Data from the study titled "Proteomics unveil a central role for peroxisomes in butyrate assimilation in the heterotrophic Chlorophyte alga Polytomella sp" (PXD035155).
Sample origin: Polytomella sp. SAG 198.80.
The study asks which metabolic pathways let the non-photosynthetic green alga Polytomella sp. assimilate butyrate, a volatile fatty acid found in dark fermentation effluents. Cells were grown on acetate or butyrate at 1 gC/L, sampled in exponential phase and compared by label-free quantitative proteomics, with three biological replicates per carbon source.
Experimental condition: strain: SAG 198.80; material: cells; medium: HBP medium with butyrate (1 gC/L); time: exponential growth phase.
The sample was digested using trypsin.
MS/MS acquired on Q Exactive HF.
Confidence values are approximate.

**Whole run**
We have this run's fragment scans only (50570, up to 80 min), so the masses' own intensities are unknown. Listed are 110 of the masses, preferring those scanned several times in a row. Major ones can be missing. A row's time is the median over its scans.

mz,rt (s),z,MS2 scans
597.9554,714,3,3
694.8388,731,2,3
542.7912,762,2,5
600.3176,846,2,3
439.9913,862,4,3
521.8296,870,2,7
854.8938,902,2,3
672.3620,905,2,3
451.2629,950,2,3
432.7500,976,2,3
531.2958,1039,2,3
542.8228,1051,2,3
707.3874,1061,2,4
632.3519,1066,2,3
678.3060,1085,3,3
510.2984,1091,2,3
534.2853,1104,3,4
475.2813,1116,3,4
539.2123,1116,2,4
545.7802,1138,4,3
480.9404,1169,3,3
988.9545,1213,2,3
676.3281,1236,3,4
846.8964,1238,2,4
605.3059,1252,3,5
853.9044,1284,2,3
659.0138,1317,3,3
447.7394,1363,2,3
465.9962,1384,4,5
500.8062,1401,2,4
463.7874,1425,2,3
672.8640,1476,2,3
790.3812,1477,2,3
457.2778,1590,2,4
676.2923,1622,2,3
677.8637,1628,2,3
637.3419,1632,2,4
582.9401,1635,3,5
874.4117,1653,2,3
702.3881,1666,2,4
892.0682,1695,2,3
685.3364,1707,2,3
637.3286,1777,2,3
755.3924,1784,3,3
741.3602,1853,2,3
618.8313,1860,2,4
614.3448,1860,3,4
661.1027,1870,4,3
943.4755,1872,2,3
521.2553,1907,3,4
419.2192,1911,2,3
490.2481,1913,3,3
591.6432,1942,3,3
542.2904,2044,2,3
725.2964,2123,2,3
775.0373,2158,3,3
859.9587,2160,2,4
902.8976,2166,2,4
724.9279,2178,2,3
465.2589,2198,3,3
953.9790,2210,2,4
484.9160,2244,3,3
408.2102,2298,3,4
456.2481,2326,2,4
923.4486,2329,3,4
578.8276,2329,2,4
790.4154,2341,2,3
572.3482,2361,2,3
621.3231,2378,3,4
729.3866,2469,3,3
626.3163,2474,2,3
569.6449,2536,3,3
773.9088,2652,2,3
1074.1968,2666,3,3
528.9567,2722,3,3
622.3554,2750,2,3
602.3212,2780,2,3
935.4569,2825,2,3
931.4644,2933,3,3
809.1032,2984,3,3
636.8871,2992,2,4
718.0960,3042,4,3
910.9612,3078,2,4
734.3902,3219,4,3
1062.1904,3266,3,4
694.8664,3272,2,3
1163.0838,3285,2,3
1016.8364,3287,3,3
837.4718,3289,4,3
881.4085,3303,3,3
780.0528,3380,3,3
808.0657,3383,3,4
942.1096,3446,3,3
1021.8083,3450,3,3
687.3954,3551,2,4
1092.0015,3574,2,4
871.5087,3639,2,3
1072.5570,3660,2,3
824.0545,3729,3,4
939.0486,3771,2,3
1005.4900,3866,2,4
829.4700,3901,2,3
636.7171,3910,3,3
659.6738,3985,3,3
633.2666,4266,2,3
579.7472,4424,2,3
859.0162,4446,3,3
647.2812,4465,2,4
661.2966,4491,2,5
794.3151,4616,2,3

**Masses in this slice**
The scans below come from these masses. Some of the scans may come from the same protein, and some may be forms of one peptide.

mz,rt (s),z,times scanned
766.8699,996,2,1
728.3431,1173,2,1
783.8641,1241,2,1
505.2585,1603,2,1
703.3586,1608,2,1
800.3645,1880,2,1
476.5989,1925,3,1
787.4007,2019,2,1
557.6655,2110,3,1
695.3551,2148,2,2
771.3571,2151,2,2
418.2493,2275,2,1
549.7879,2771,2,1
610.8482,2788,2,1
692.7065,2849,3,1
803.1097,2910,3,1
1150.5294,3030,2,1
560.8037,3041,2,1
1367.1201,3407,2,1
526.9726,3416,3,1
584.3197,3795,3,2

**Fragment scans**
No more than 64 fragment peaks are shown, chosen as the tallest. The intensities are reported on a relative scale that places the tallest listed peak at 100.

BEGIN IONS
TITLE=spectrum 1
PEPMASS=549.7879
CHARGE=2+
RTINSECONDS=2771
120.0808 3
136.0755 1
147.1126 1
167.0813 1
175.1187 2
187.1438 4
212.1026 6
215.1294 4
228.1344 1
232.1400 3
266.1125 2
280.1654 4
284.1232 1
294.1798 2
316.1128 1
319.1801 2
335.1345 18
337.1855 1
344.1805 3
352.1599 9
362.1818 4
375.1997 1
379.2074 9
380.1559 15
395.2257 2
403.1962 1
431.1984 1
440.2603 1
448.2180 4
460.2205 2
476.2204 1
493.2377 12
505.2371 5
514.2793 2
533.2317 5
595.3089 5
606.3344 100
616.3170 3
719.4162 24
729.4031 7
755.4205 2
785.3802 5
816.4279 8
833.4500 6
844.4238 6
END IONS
Labelled peaks: y1 (175.12); y2 (232.14); y3 (379.21); y6 (606.33); y7 (719.42); y8 (833.45); b3 (266.11); b4 (380.16); b5 (493.24); y3-NH3 (362.18); y8-NH3 (816.43); b6-NH3 (533.23); a4 (352.16); internal PN (212.10); internal NL (228.13); internal GGLF (375.20); Imm-F (120.08)
Hits:
1. [-17.0265]-QGPNLGGLFGR (high)
From: Cytochrome c domain-containing protein (PPAR00522_LOCUS827, A0A7S0UK03, Polytomella parva)

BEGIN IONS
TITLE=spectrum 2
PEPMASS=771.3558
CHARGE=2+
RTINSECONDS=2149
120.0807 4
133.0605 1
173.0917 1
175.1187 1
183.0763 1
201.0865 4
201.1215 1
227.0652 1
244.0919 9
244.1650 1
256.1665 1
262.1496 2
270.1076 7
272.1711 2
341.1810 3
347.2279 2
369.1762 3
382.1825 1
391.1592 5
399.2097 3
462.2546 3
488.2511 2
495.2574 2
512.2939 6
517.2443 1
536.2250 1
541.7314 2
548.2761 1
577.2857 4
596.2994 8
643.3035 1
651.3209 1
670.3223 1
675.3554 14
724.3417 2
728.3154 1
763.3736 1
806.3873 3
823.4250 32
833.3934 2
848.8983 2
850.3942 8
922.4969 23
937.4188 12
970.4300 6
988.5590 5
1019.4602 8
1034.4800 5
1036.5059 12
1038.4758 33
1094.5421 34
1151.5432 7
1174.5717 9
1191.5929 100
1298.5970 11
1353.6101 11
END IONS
Labelled peaks: y3 (347.23); y4 (462.25); y5 (577.29); y6 (763.37); y6++ (382.18); y7 (850.39); y8 (937.42); y9 (1038.48); y10 (1151.54); b2 (244.09); b3 (391.16); b2-NH3 (227.07); Imm-F (120.08)
Hits:
1. DQFLTSSWDDTVK (high)
From: Peroxin-7 (PPAR00522_LOCUS16376, A0A7S0V849, Polytomella parva)

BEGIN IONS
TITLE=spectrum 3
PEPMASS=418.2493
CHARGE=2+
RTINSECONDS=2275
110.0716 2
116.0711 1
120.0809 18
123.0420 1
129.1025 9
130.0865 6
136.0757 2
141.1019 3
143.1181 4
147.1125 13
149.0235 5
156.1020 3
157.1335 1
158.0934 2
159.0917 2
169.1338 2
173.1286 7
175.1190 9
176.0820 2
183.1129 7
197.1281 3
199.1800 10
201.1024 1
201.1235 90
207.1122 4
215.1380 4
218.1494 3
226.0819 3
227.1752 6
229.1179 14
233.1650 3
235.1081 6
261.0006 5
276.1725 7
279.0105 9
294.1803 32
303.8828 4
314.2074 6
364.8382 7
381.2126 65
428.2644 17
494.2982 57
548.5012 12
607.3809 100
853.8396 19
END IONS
Labelled peaks: y1 (147.11); y2 (218.15); y3 (381.21); y4 (494.30); y5 (607.38); b2 (229.12); y1-H2O (129.10); y1-NH3 (130.09); a2 (201.12); a3 (314.21); internal IL-CO (199.18); internal YA-CO (207.11); internal IL (227.18); internal YA (235.11); Imm-Y (136.08)
Hits:
1. DILLYAK (high)
From: Exostosin GT47 domain-containing protein (PPAR00522_LOCUS15700, A0A7S0VG85, Polytomella parva)

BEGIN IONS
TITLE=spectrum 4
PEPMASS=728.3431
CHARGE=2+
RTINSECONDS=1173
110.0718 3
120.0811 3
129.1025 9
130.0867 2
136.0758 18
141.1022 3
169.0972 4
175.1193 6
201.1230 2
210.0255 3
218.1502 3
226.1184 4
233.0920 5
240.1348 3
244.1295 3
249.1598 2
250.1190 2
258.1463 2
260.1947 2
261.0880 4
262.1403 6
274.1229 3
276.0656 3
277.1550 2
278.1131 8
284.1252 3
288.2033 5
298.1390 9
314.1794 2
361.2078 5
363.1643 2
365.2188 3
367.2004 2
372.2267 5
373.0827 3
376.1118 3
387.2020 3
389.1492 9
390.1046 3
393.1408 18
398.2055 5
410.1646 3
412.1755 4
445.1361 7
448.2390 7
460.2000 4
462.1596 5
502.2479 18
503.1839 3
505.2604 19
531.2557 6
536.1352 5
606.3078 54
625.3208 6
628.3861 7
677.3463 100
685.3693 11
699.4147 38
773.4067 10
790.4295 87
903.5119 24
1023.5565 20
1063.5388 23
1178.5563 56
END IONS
Labelled peaks: y2 (262.14); y3 (361.21); y4 (448.24); y5 (505.26); y6 (606.31); y7 (677.35); y8 (790.43); y9 (903.51); y10 (1063.54); b2 (278.11); b3 (393.14); y1-H2O (129.10); y1-NH3 (130.09); y2-H2O (244.13); y8-NH3 (773.41); y8-NH3++ (387.20); b2-NH3 (261.09); b3-NH3 (376.11); a2 (250.12); internal C[+57.0215]L (274.12); internal DC[+57.0215] (276.07); internal DC[+57.0215]L (389.15); internal NDC[+57.0215] (390.10); Imm-Y (136.08)
Hits:
1. YNDC[+57.0215]LIATGSVDK (high)
From: Peroxin-7 (PPAR00522_LOCUS16376, A0A7S0V849, Polytomella parva)

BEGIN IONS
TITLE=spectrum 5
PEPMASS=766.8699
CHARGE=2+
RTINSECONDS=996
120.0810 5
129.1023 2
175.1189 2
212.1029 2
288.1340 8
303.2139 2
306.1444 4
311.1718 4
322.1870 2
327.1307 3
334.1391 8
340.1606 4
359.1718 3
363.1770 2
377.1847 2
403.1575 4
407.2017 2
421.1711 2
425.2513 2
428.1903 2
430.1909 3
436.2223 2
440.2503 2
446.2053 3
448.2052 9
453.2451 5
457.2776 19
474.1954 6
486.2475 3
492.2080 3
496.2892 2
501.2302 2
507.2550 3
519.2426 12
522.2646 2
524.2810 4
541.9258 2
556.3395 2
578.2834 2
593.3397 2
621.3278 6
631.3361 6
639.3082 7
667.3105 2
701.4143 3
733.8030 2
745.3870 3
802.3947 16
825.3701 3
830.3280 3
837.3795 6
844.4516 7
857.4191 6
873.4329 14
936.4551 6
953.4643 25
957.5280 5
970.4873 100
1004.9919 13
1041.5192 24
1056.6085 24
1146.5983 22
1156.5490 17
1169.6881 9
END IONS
Labelled peaks: y6 (631.34); y7 (745.39); y8 (802.39); y9 (873.43); y10 (970.49); y11 (1041.52); y12 (1156.55); b3 (306.14); b4 (377.18); b5 (492.21); y1-H2O (129.10); y4-NH3 (430.19); y5-NH3 (501.23); y10-NH3 (953.46); b3-H2O (288.13); b4-H2O (359.17); b5-H2O (474.20); internal FAD (334.14); internal PAGN (340.16); internal SFAD (421.17); internal PAGNI (453.25); internal PAGNIA (524.28); Imm-F (120.08)
Hits:
1. ASFADAPAGNIANGEK (high)
From: Cytochrome c domain-containing protein (PPAR00522_LOCUS827, A0A7S0UK03, Polytomella parva)

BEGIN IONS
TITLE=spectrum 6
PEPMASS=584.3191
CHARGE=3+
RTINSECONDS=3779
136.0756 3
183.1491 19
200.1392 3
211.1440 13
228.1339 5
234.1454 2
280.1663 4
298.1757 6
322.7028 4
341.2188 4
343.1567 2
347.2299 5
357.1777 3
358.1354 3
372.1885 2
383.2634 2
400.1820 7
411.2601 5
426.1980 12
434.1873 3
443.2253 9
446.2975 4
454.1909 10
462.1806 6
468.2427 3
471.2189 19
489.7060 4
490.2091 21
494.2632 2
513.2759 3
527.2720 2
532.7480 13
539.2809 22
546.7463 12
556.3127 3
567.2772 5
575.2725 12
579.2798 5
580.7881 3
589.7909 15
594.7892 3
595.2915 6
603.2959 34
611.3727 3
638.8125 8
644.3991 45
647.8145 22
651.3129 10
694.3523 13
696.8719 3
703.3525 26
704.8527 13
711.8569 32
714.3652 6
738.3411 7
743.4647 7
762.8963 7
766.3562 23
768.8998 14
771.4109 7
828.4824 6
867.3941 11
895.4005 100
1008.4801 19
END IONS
Labelled peaks: nothing assigned
Hits: unassigned

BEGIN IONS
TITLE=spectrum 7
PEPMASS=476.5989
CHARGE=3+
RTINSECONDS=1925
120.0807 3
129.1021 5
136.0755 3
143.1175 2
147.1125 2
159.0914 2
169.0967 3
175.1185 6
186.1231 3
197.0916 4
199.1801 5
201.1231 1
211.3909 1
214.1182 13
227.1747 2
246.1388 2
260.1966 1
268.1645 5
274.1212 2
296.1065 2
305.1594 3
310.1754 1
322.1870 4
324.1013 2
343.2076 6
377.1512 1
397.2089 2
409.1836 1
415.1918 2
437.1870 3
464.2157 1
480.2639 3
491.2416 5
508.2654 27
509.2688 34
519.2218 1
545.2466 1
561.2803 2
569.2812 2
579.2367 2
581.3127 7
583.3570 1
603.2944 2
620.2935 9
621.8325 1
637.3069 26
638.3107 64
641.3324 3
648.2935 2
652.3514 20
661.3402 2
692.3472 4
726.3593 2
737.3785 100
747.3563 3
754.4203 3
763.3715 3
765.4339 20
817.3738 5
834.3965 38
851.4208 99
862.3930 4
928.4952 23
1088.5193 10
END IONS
Labelled peaks: y1 (175.12); y3 (343.21); y4 (480.26); y5 (581.31); y6 (652.35); y7 (765.43); y8 (928.50); y9 (1088.52); b2 (227.17); a2 (199.18); Imm-Y (136.08)
Hits:
1. LLLC[+57.0215]YLATHPAR (high)
From: Uncharacterized protein (PPAR00522_LOCUS1545, A0A7S0UQ57, Polytomella parva)

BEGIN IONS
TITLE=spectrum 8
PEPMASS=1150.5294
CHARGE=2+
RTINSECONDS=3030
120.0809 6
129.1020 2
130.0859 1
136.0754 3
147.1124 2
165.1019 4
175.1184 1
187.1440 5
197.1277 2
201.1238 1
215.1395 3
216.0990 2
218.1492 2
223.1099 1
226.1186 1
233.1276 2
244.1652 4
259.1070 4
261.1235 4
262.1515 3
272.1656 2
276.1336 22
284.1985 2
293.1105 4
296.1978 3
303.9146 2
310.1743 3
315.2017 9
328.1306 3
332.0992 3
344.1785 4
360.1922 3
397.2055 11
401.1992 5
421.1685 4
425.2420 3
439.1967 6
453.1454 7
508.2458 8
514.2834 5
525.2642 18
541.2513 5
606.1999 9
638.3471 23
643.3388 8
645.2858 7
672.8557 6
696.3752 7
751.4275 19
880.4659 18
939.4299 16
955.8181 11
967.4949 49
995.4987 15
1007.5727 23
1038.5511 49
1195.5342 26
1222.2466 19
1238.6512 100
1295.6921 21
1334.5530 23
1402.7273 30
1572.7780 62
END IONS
Labelled peaks: y1 (147.11); y2 (310.17); y3 (397.21); y4 (525.26); y5 (638.35); y6 (751.43); y7 (880.47); y8 (967.49); y9 (1038.55); y11 (1238.65); y14 (1572.78); b2 (276.13); b3 (439.20); y1-H2O (129.10); y1-NH3 (130.09); y4-NH3 (508.25); b2-NH3 (259.11); internal SL (201.12); internal YE (293.11); internal C[+57.0215]GN (332.10); internal LASE (401.20); internal QYE (421.17); Imm-F (120.08); Imm-Y (136.08)
Hits:
1. FQYEC[+57.0215]GNYSLASELLQSYK (high)
From: Eukaryotic translation initiation factor 3 subunit E N-terminal domain-containing protein (PPAR00522_LOCUS4385, A0A7S0YBW3, Polytomella parva)

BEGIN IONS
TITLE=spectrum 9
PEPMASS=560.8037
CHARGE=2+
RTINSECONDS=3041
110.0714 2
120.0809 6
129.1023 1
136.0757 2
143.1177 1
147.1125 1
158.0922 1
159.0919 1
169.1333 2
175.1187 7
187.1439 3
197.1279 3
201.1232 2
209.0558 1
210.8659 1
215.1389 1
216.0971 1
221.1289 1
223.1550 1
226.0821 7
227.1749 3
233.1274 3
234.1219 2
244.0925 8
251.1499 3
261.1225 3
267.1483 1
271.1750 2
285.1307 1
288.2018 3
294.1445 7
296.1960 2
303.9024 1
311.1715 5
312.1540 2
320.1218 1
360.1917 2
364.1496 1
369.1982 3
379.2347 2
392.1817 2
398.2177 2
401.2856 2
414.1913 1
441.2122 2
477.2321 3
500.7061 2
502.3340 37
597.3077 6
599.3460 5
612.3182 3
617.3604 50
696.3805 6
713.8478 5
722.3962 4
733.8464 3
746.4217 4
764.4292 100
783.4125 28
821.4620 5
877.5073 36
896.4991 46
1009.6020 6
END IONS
Labelled peaks: y1 (175.12); y2 (288.20); y3 (401.29); y4 (502.33); y5 (617.36); y6 (764.43); y7 (877.51); b2 (244.09); y1-NH3 (158.09); y2-NH3 (271.18); y5-H2O (599.35); y6-H2O (746.42); b2-H2O (226.08); a2 (216.10); internal TL-CO (187.14); internal TL-H2O (197.13); internal TL (215.14); internal LL (227.17); internal FDT (364.15); internal IFDT (477.23); Imm-F (120.08)
Hits:
1. ENIFDTLLR (high)
From: Importin N-terminal domain-containing protein (PPAR00522_LOCUS12286, A0A7S0V0E3, Polytomella parva)

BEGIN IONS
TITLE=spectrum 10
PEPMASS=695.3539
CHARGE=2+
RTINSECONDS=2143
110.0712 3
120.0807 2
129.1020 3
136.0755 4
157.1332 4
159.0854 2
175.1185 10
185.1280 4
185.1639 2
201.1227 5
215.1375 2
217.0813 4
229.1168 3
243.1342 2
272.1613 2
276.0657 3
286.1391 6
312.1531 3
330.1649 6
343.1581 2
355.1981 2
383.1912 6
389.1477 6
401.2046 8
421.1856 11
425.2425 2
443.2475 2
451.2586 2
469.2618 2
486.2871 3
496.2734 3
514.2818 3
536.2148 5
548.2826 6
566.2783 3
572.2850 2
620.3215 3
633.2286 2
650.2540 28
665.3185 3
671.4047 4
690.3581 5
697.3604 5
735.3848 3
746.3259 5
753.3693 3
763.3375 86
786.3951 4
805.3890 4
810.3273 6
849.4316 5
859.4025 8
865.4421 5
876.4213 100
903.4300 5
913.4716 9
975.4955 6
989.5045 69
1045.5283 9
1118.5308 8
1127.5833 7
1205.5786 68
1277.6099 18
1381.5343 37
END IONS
Labelled peaks: y1 (175.12); y3 (421.19); y4 (536.21); y5 (650.25); y6 (763.34); y7 (876.42); y8 (989.50); y10 (1205.58); b2 (185.13); b3 (272.16); b4 (401.20); b5 (514.28); y5-NH3 (633.23); y7-NH3 (859.40); b4-H2O (383.19); b5-H2O (496.27); a2 (157.13); a5 (486.29); internal EL-CO (215.14); internal SE (217.08); internal EL (243.13); internal SEL-H2O (312.15); internal SEL (330.16); internal LND (343.16); internal SELL (443.25)
Hits:
1. LASELLLNDMDR (high)
From: Eukaryotic translation initiation factor 3 subunit E N-terminal domain-containing protein (PPAR00522_LOCUS4385, A0A7S0YBW3, Polytomella parva)

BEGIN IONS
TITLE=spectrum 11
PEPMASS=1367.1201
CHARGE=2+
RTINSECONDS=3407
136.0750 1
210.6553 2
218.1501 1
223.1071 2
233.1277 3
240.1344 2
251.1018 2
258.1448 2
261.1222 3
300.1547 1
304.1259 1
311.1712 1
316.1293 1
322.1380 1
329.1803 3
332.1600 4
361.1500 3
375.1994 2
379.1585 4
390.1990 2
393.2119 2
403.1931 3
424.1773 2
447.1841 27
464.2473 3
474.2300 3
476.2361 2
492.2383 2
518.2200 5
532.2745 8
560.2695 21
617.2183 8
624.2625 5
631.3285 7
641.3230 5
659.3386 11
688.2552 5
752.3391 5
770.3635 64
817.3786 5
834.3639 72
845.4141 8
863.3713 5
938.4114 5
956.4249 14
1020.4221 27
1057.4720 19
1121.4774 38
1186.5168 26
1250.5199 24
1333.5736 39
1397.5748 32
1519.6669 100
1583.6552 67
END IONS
Labelled peaks: nothing assigned
Hits: no confident match

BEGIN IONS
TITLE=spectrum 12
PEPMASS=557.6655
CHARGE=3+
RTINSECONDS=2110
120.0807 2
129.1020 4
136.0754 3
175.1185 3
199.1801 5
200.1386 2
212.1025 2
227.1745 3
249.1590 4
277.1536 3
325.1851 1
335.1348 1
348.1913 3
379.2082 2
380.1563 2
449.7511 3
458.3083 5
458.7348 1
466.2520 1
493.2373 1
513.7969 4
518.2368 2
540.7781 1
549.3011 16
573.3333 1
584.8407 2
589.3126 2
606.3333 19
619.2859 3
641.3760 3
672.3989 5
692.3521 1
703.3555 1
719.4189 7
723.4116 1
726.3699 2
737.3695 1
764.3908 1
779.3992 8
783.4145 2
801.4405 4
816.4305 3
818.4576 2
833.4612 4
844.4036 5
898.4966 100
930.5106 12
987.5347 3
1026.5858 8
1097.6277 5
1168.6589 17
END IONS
Labelled peaks: y1 (175.12); y4 (458.31); y5 (573.33); y6 (672.40); y7 (801.44); y8 (898.50); y8++ (449.75); y9 (1026.59); y9++ (513.80); y10 (1097.63); y11 (1168.66); y11++ (584.84); y12++ (641.38); b2 (227.17); a2 (199.18); internal AK (200.14); internal LY-CO (249.16); internal LY (277.15); internal YIA (348.19); Imm-Y (136.08)
Hits:
1. LLYIAAKPEVDLAVR (high)
From: Importin N-terminal domain-containing protein (PPAR00522_LOCUS12286, A0A7S0V0E3, Polytomella parva)

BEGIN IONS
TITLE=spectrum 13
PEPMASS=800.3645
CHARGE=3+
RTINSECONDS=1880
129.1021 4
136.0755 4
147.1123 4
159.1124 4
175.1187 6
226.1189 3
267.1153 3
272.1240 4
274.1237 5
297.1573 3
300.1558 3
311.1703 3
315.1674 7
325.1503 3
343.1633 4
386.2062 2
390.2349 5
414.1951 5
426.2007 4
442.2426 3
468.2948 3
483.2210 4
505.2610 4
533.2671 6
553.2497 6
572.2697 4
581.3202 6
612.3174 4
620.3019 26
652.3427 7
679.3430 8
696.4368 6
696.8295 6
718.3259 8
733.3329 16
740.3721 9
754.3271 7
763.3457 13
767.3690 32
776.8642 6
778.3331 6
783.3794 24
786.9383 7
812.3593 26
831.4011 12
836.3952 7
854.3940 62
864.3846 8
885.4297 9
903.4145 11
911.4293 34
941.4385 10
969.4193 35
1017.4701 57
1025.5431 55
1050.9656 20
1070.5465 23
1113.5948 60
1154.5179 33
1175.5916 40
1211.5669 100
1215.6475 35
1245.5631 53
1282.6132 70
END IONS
Labelled peaks: y1 (175.12); y4 (533.27); y5 (620.30); y6 (767.37); y7 (854.39); y8 (969.42); y10 (1154.52); y16++ (941.44); b3 (300.16); b9 (1017.47); b11 (1245.56); y7-H2O (836.40); b8-NH3 (885.43)
Hits:
1. ADLSMLRDDVEGQDSFSTQER (high)
From: Uncharacterized protein (PPAR00522_LOCUS12411, A0A7S0V3V6, Polytomella parva)

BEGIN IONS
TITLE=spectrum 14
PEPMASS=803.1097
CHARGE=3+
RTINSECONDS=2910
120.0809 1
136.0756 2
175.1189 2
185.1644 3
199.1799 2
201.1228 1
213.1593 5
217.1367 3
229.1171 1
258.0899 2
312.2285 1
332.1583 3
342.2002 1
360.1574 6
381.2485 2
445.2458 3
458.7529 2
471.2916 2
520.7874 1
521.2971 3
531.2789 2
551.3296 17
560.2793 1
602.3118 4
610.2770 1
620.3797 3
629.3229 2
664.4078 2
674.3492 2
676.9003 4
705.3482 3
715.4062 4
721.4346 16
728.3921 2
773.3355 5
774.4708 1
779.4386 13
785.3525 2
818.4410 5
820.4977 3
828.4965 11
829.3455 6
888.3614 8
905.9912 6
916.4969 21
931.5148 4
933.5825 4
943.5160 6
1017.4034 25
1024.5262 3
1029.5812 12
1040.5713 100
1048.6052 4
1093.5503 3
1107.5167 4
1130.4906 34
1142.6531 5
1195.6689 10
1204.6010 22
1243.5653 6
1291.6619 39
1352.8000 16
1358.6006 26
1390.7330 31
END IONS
Labelled peaks: y1 (175.12); y7 (779.44); y8 (916.50); y8++ (458.75); y9 (1029.58); y12 (1352.80); y12++ (676.90); y16++ (905.99); b17++ (943.52); a2 (199.18); Imm-Y (136.08)
Hits:
1. ILPC[+57.0215]LSQQDPILLHGSLYALR (fairly high)
From: Importin N-terminal domain-containing protein (PPAR00522_LOCUS12286, A0A7S0V0E3, Polytomella parva)

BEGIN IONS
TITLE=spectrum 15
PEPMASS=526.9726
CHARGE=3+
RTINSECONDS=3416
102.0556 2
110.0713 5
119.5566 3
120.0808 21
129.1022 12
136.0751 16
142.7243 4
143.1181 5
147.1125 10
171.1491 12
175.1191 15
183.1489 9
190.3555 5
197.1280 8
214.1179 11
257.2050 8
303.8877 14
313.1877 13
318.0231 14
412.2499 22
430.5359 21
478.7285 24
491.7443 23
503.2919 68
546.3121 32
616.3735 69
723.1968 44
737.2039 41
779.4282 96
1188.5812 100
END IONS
Labelled peaks: y1 (175.12); y5 (503.29); y6 (616.37); y7 (779.43); b3 (313.19); b4 (412.25); a2 (171.15); internal VN (214.12); Imm-F (120.08); Imm-Y (136.08)
Hits:
1. VVNVLFQYLGTAVR (fairly high)
From: Importin N-terminal domain-containing protein (PPAR00522_LOCUS12286, A0A7S0V0E3, Polytomella parva)

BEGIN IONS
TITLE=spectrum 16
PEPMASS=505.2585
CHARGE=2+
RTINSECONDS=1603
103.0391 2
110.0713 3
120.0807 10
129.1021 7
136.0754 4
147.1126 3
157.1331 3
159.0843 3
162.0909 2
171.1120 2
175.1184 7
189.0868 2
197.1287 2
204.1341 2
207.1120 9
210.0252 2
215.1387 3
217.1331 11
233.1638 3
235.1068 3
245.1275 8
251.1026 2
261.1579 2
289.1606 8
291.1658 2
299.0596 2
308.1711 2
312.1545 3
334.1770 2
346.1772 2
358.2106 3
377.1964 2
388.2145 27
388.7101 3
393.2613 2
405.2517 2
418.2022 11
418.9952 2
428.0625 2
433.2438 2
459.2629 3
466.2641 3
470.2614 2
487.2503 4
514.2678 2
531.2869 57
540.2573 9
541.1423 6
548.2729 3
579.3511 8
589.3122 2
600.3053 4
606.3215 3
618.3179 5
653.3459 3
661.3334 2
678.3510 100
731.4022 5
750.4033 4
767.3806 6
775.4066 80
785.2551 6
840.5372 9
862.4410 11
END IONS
Labelled peaks: y1 (175.12); y2 (289.16); y3 (418.20); y4 (531.29); y5 (678.35); y6 (775.41); y7 (862.44); b2 (235.11); y5-NH3 (661.33); a2 (207.11); internal PF-CO (217.13); internal FL-CO (233.16); internal PF (245.13); internal FL (261.16); internal PFL (358.21); internal PFLE (487.25); Imm-F (120.08)
Hits:
1. FSPFLENR (high)
From: Peroxin-7 (PPAR00522_LOCUS16376, A0A7S0V849, Polytomella parva)

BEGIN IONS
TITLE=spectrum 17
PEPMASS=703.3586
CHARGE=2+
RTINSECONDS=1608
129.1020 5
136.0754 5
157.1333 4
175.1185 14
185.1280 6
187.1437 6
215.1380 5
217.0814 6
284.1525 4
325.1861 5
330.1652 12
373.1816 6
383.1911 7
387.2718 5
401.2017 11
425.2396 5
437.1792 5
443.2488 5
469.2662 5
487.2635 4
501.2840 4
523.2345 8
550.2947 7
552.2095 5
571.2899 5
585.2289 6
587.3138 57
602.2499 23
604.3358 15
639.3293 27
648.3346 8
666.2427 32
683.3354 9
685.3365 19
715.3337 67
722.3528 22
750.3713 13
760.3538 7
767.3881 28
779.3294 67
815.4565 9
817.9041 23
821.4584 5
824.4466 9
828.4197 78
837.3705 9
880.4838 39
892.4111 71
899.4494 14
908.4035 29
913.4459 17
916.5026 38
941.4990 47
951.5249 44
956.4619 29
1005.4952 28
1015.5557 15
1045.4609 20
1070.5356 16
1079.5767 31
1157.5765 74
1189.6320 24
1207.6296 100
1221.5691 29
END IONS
Compared with scan 10, the neutral mass is about 16.01 Da heavier. The peaks in common include scan 10's b2, b4 and y1. Moved by the same mass: scan 10's y6 to 779.33, y7 to 892.41, y8 to 1005.50, y10 to 1221.57.
Labelled peaks: y1 (175.12); y3 (437.18); y4 (552.21); y5 (666.24); y6 (779.33); y7 (892.41); y8 (1005.50); y10 (1221.57); b2 (185.13); b4 (401.20); y3-CH4SO (373.18); y5-CH4SO (602.25); y6-CH4SO (715.33); y7-CH4SO (828.42); y8-CH4SO (941.50); y9-CH4SO (1070.54); y10-CH4SO (1157.58); b4-H2O (383.19); b9-H2O (951.52); a2 (157.13); internal SEL (330.17); internal SELL (443.25)
Hits:
1. LASELLLNDM[+15.9949]DR (fairly high)
From: Eukaryotic translation initiation factor 3 subunit E N-terminal domain-containing protein (PPAR00522_LOCUS4385, A0A7S0YBW3, Polytomella parva)

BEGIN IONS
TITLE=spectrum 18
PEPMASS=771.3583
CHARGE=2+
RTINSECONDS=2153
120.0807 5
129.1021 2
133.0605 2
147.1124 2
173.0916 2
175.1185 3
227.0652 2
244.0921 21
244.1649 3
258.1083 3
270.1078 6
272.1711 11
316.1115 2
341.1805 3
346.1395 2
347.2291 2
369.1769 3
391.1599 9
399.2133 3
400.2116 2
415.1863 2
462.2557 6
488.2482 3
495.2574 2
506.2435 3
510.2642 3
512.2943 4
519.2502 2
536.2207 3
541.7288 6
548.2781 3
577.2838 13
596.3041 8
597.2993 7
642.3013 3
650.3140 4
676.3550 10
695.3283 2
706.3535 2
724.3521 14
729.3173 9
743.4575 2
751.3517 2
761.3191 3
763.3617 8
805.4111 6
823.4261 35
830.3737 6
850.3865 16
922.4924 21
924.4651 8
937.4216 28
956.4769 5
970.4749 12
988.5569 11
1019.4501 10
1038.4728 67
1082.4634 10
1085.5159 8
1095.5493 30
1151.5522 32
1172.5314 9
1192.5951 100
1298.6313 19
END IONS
Same precursor as scan 2 and at about the same time. The peaks in common include scan 2's y3, y4, y5, y6, y7, y8, y9 and y10.
Labelled peaks: y1 (147.11); y3 (347.23); y4 (462.26); y5 (577.28); y6 (763.36); y7 (850.39); y8 (937.42); y9 (1038.47); y10 (1151.55); y11 (1298.63); b2 (244.09); b3 (391.16); y1-H2O (129.10); b2-NH3 (227.07); Imm-F (120.08)
Hits:
1. DQFLTSSWDDTVK (high)
From: Peroxin-7 (PPAR00522_LOCUS16376, A0A7S0V849, Polytomella parva)

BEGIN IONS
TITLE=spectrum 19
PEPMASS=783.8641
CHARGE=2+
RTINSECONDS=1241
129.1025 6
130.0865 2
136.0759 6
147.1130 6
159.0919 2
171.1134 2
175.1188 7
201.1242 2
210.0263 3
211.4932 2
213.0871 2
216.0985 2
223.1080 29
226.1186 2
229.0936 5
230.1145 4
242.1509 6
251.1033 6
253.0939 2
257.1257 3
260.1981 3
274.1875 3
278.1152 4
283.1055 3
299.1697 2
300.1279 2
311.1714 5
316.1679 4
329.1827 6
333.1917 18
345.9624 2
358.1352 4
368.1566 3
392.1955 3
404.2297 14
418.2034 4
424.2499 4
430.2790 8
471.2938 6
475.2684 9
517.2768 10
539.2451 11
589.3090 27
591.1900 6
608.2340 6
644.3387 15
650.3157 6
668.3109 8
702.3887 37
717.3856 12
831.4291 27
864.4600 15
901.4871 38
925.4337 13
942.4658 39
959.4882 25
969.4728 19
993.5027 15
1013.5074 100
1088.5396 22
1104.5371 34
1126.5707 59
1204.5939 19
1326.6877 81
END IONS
Labelled peaks: y1 (147.11); y2 (333.19); y3 (404.23); y4 (475.27); y5 (589.31); y6 (702.39); y7 (831.43); y8 (959.49); y9 (1088.54); b2 (251.10); b5 (608.23); y1-H2O (129.10); y1-NH3 (130.09); y2-NH3 (316.17); y8-NH3 (942.47); a2 (223.11); internal NAA (257.13); internal LNA (299.17); internal NNE (358.14); Imm-Y (136.08); Imm-W (159.09)
Hits:
1. SYNNEQELNAAWK (high)
From: EF-hand domain-containing protein (PPAR00522_LOCUS8307, A0A7S0YEH7, Polytomella parva)

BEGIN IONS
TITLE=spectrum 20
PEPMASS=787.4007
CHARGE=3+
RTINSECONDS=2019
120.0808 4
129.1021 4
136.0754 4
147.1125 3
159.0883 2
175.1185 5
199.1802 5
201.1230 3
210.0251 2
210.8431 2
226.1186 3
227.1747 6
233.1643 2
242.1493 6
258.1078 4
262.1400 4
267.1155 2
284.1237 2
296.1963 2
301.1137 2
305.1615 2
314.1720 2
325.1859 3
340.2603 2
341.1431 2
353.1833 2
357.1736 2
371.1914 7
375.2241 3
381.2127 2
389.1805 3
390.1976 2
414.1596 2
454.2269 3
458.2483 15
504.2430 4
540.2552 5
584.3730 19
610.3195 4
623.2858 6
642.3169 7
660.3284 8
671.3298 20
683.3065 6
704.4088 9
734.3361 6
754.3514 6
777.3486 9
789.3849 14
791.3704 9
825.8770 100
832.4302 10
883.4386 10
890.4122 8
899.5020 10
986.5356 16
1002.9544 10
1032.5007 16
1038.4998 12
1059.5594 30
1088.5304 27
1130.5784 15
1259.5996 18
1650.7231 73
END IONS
Labelled peaks: y1 (147.11); y2 (262.14); y3 (375.22); y5++ (305.16); y14++ (777.35); y15 (1650.72); y15++ (825.88); b2 (227.17); b3 (340.26); y1-H2O (129.10); a2 (199.18); internal DAA (258.11); internal PGE (284.12); internal LQE-H2O (353.18); internal LQE (371.19); Imm-Y (136.08)
Hits:
1. ILLQELPGEEGEEKDAAYLDK (fairly high)
From: Uncharacterized protein (PPAR00522_LOCUS12411, A0A7S0V3V6, Polytomella parva)

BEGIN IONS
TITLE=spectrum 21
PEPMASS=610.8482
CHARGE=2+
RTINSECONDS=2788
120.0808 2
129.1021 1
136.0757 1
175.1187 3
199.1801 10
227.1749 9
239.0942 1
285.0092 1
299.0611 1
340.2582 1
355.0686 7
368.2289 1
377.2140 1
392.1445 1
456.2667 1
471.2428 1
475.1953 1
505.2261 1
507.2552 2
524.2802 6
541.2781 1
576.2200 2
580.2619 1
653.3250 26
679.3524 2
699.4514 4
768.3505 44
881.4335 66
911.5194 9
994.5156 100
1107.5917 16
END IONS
Labelled peaks: y1 (175.12); y3 (377.21); y4 (524.28); y5 (653.33); y6 (768.35); y7 (881.43); y8 (994.52); y9 (1107.59); b2 (227.17); b3 (340.26); y4-NH3 (507.26); a2 (199.18); internal DEF (392.14); internal ILDE (471.24); internal LDEF (505.23); Imm-F (120.08)
Hits:
1. ILILDEFTTR (high)
From: Uncharacterized protein (PPAR00522_LOCUS1545, A0A7S0UQ57, Polytomella parva)

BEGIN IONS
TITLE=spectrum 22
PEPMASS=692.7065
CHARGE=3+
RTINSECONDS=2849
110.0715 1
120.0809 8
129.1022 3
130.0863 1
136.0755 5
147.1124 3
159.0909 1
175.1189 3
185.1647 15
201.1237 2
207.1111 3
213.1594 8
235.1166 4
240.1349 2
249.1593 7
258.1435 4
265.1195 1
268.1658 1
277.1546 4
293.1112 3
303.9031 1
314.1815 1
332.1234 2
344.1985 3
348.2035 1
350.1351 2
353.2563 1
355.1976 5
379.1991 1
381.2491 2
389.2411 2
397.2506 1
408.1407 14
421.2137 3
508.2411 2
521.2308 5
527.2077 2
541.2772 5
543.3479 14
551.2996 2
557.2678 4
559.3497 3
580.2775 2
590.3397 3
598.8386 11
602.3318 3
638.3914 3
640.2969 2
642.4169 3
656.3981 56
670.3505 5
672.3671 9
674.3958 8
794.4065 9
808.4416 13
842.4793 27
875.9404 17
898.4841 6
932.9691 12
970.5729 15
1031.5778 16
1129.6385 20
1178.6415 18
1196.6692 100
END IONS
Labelled peaks: y1 (147.11); y3 (389.24); y5 (559.35); y6 (656.40); y7 (842.48); y8 (970.57); y10 (1196.67); y10++ (598.84); y11++ (672.37); y13++ (794.41); y14++ (875.94); b2 (213.16); y1-H2O (129.10); y1-NH3 (130.09); y2-H2O (258.14); y6-H2O (638.39); a2 (185.16); internal IY-CO (249.16); internal YE-CO (265.12); internal PGL (268.17); internal IY (277.15); internal YE (293.11); internal PEK (355.20); internal PGLI (381.25); internal YED (408.14); internal PEKW (541.28); Imm-F (120.08); Imm-Y (136.08); Imm-W (159.09)
Hits:
1. VIIYEDFPEKWPGLIEK (high)
From: Importin N-terminal domain-containing protein (PPAR00522_LOCUS12286, A0A7S0V0E3, Polytomella parva)

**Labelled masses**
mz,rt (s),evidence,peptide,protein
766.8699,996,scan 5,ASFADAPAGNIANGEK,Cytochrome c domain-containing protein (A0A7S0UK03)
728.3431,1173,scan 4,YNDC[+57.0215]LIATGSVDK,Peroxin-7 (A0A7S0V849)
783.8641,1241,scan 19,SYNNEQELNAAWK,EF-hand domain-containing protein (A0A7S0YEH7)
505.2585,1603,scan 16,FSPFLENR,Peroxin-7 (A0A7S0V849)
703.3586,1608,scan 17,LASELLLNDM[+15.9949]DR,Eukaryotic translation initiation factor 3 subunit E N-terminal domain-containing protein (A0A7S0YBW3)
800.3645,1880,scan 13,ADLSMLRDDVEGQDSFSTQER,Uncharacterized protein (A0A7S0V3V6)
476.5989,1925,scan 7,LLLC[+57.0215]YLATHPAR,Uncharacterized protein (A0A7S0UQ57)
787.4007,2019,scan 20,ILLQELPGEEGEEKDAAYLDK,Uncharacterized protein (A0A7S0V3V6)
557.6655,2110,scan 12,LLYIAAKPEVDLAVR,Importin N-terminal domain-containing protein (A0A7S0V0E3)
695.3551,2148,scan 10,LASELLLNDMDR,Eukaryotic translation initiation factor 3 subunit E N-terminal domain-containing protein (A0A7S0YBW3)
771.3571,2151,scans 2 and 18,DQFLTSSWDDTVK,Peroxin-7 (A0A7S0V849)
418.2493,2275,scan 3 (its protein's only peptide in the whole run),DILLYAK,Exostosin GT47 domain-containing protein (A0A7S0VG85) (rests on one peptide)
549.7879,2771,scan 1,[-17.0265]-QGPNLGGLFGR,Cytochrome c domain-containing protein (A0A7S0UK03)
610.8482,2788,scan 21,ILILDEFTTR,Uncharacterized protein (A0A7S0UQ57)
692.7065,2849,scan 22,VIIYEDFPEKWPGLIEK,Importin N-terminal domain-containing protein (A0A7S0V0E3)
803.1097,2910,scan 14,ILPC[+57.0215]LSQQDPILLHGSLYALR,Importin N-terminal domain-containing protein (A0A7S0V0E3)
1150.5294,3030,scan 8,FQYEC[+57.0215]GNYSLASELLQSYK,Eukaryotic translation initiation factor 3 subunit E N-terminal domain-containing protein (A0A7S0YBW3)
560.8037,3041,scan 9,ENIFDTLLR,Importin N-terminal domain-containing protein (A0A7S0V0E3)
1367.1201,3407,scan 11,unassigned,-
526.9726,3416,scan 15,VVNVLFQYLGTAVR,Importin N-terminal domain-containing protein (A0A7S0V0E3)
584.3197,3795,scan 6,unassigned,-

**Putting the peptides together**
- Scans 1 and 5: 2 peptides of Cytochrome c domain-containing protein (PPAR00522_LOCUS827, A0A7S0UK03, Polytomella parva). These scans cover residues 15-30 and 50-60 of its 125 residues.
- Scans 2, 4, 16 and 18: 3 peptides of Peroxin-7 (PPAR00522_LOCUS16376, A0A7S0V849, Polytomella parva). These scans cover residues 16-23, 120-132 and 203-215 of its 311 residues.
- Scans 7 and 21: 2 peptides of Uncharacterized protein (PPAR00522_LOCUS1545, A0A7S0UQ57, Polytomella parva). These scans cover residues 30-39 and 426-437 of its 644 residues.
- Scans 8, 10 and 17: 2 peptides of Eukaryotic translation initiation factor 3 subunit E N-terminal domain-containing protein (PPAR00522_LOCUS4385, A0A7S0YBW3, Polytomella parva). These scans cover residues 138-156 and 173-184 of its 186 residues.
- Scans 9, 12, 14, 15 and 22: 5 peptides of Importin N-terminal domain-containing protein (PPAR00522_LOCUS12286, A0A7S0V0E3, Polytomella parva). These scans cover residues 41-55, 95-103, 118-155 and 328-341 of its 1053 residues.
- Scans 13 and 20: 2 peptides of Uncharacterized protein (PPAR00522_LOCUS12411, A0A7S0V3V6, Polytomella parva). These scans cover residues 42-62 and 95-115 of its 536 residues.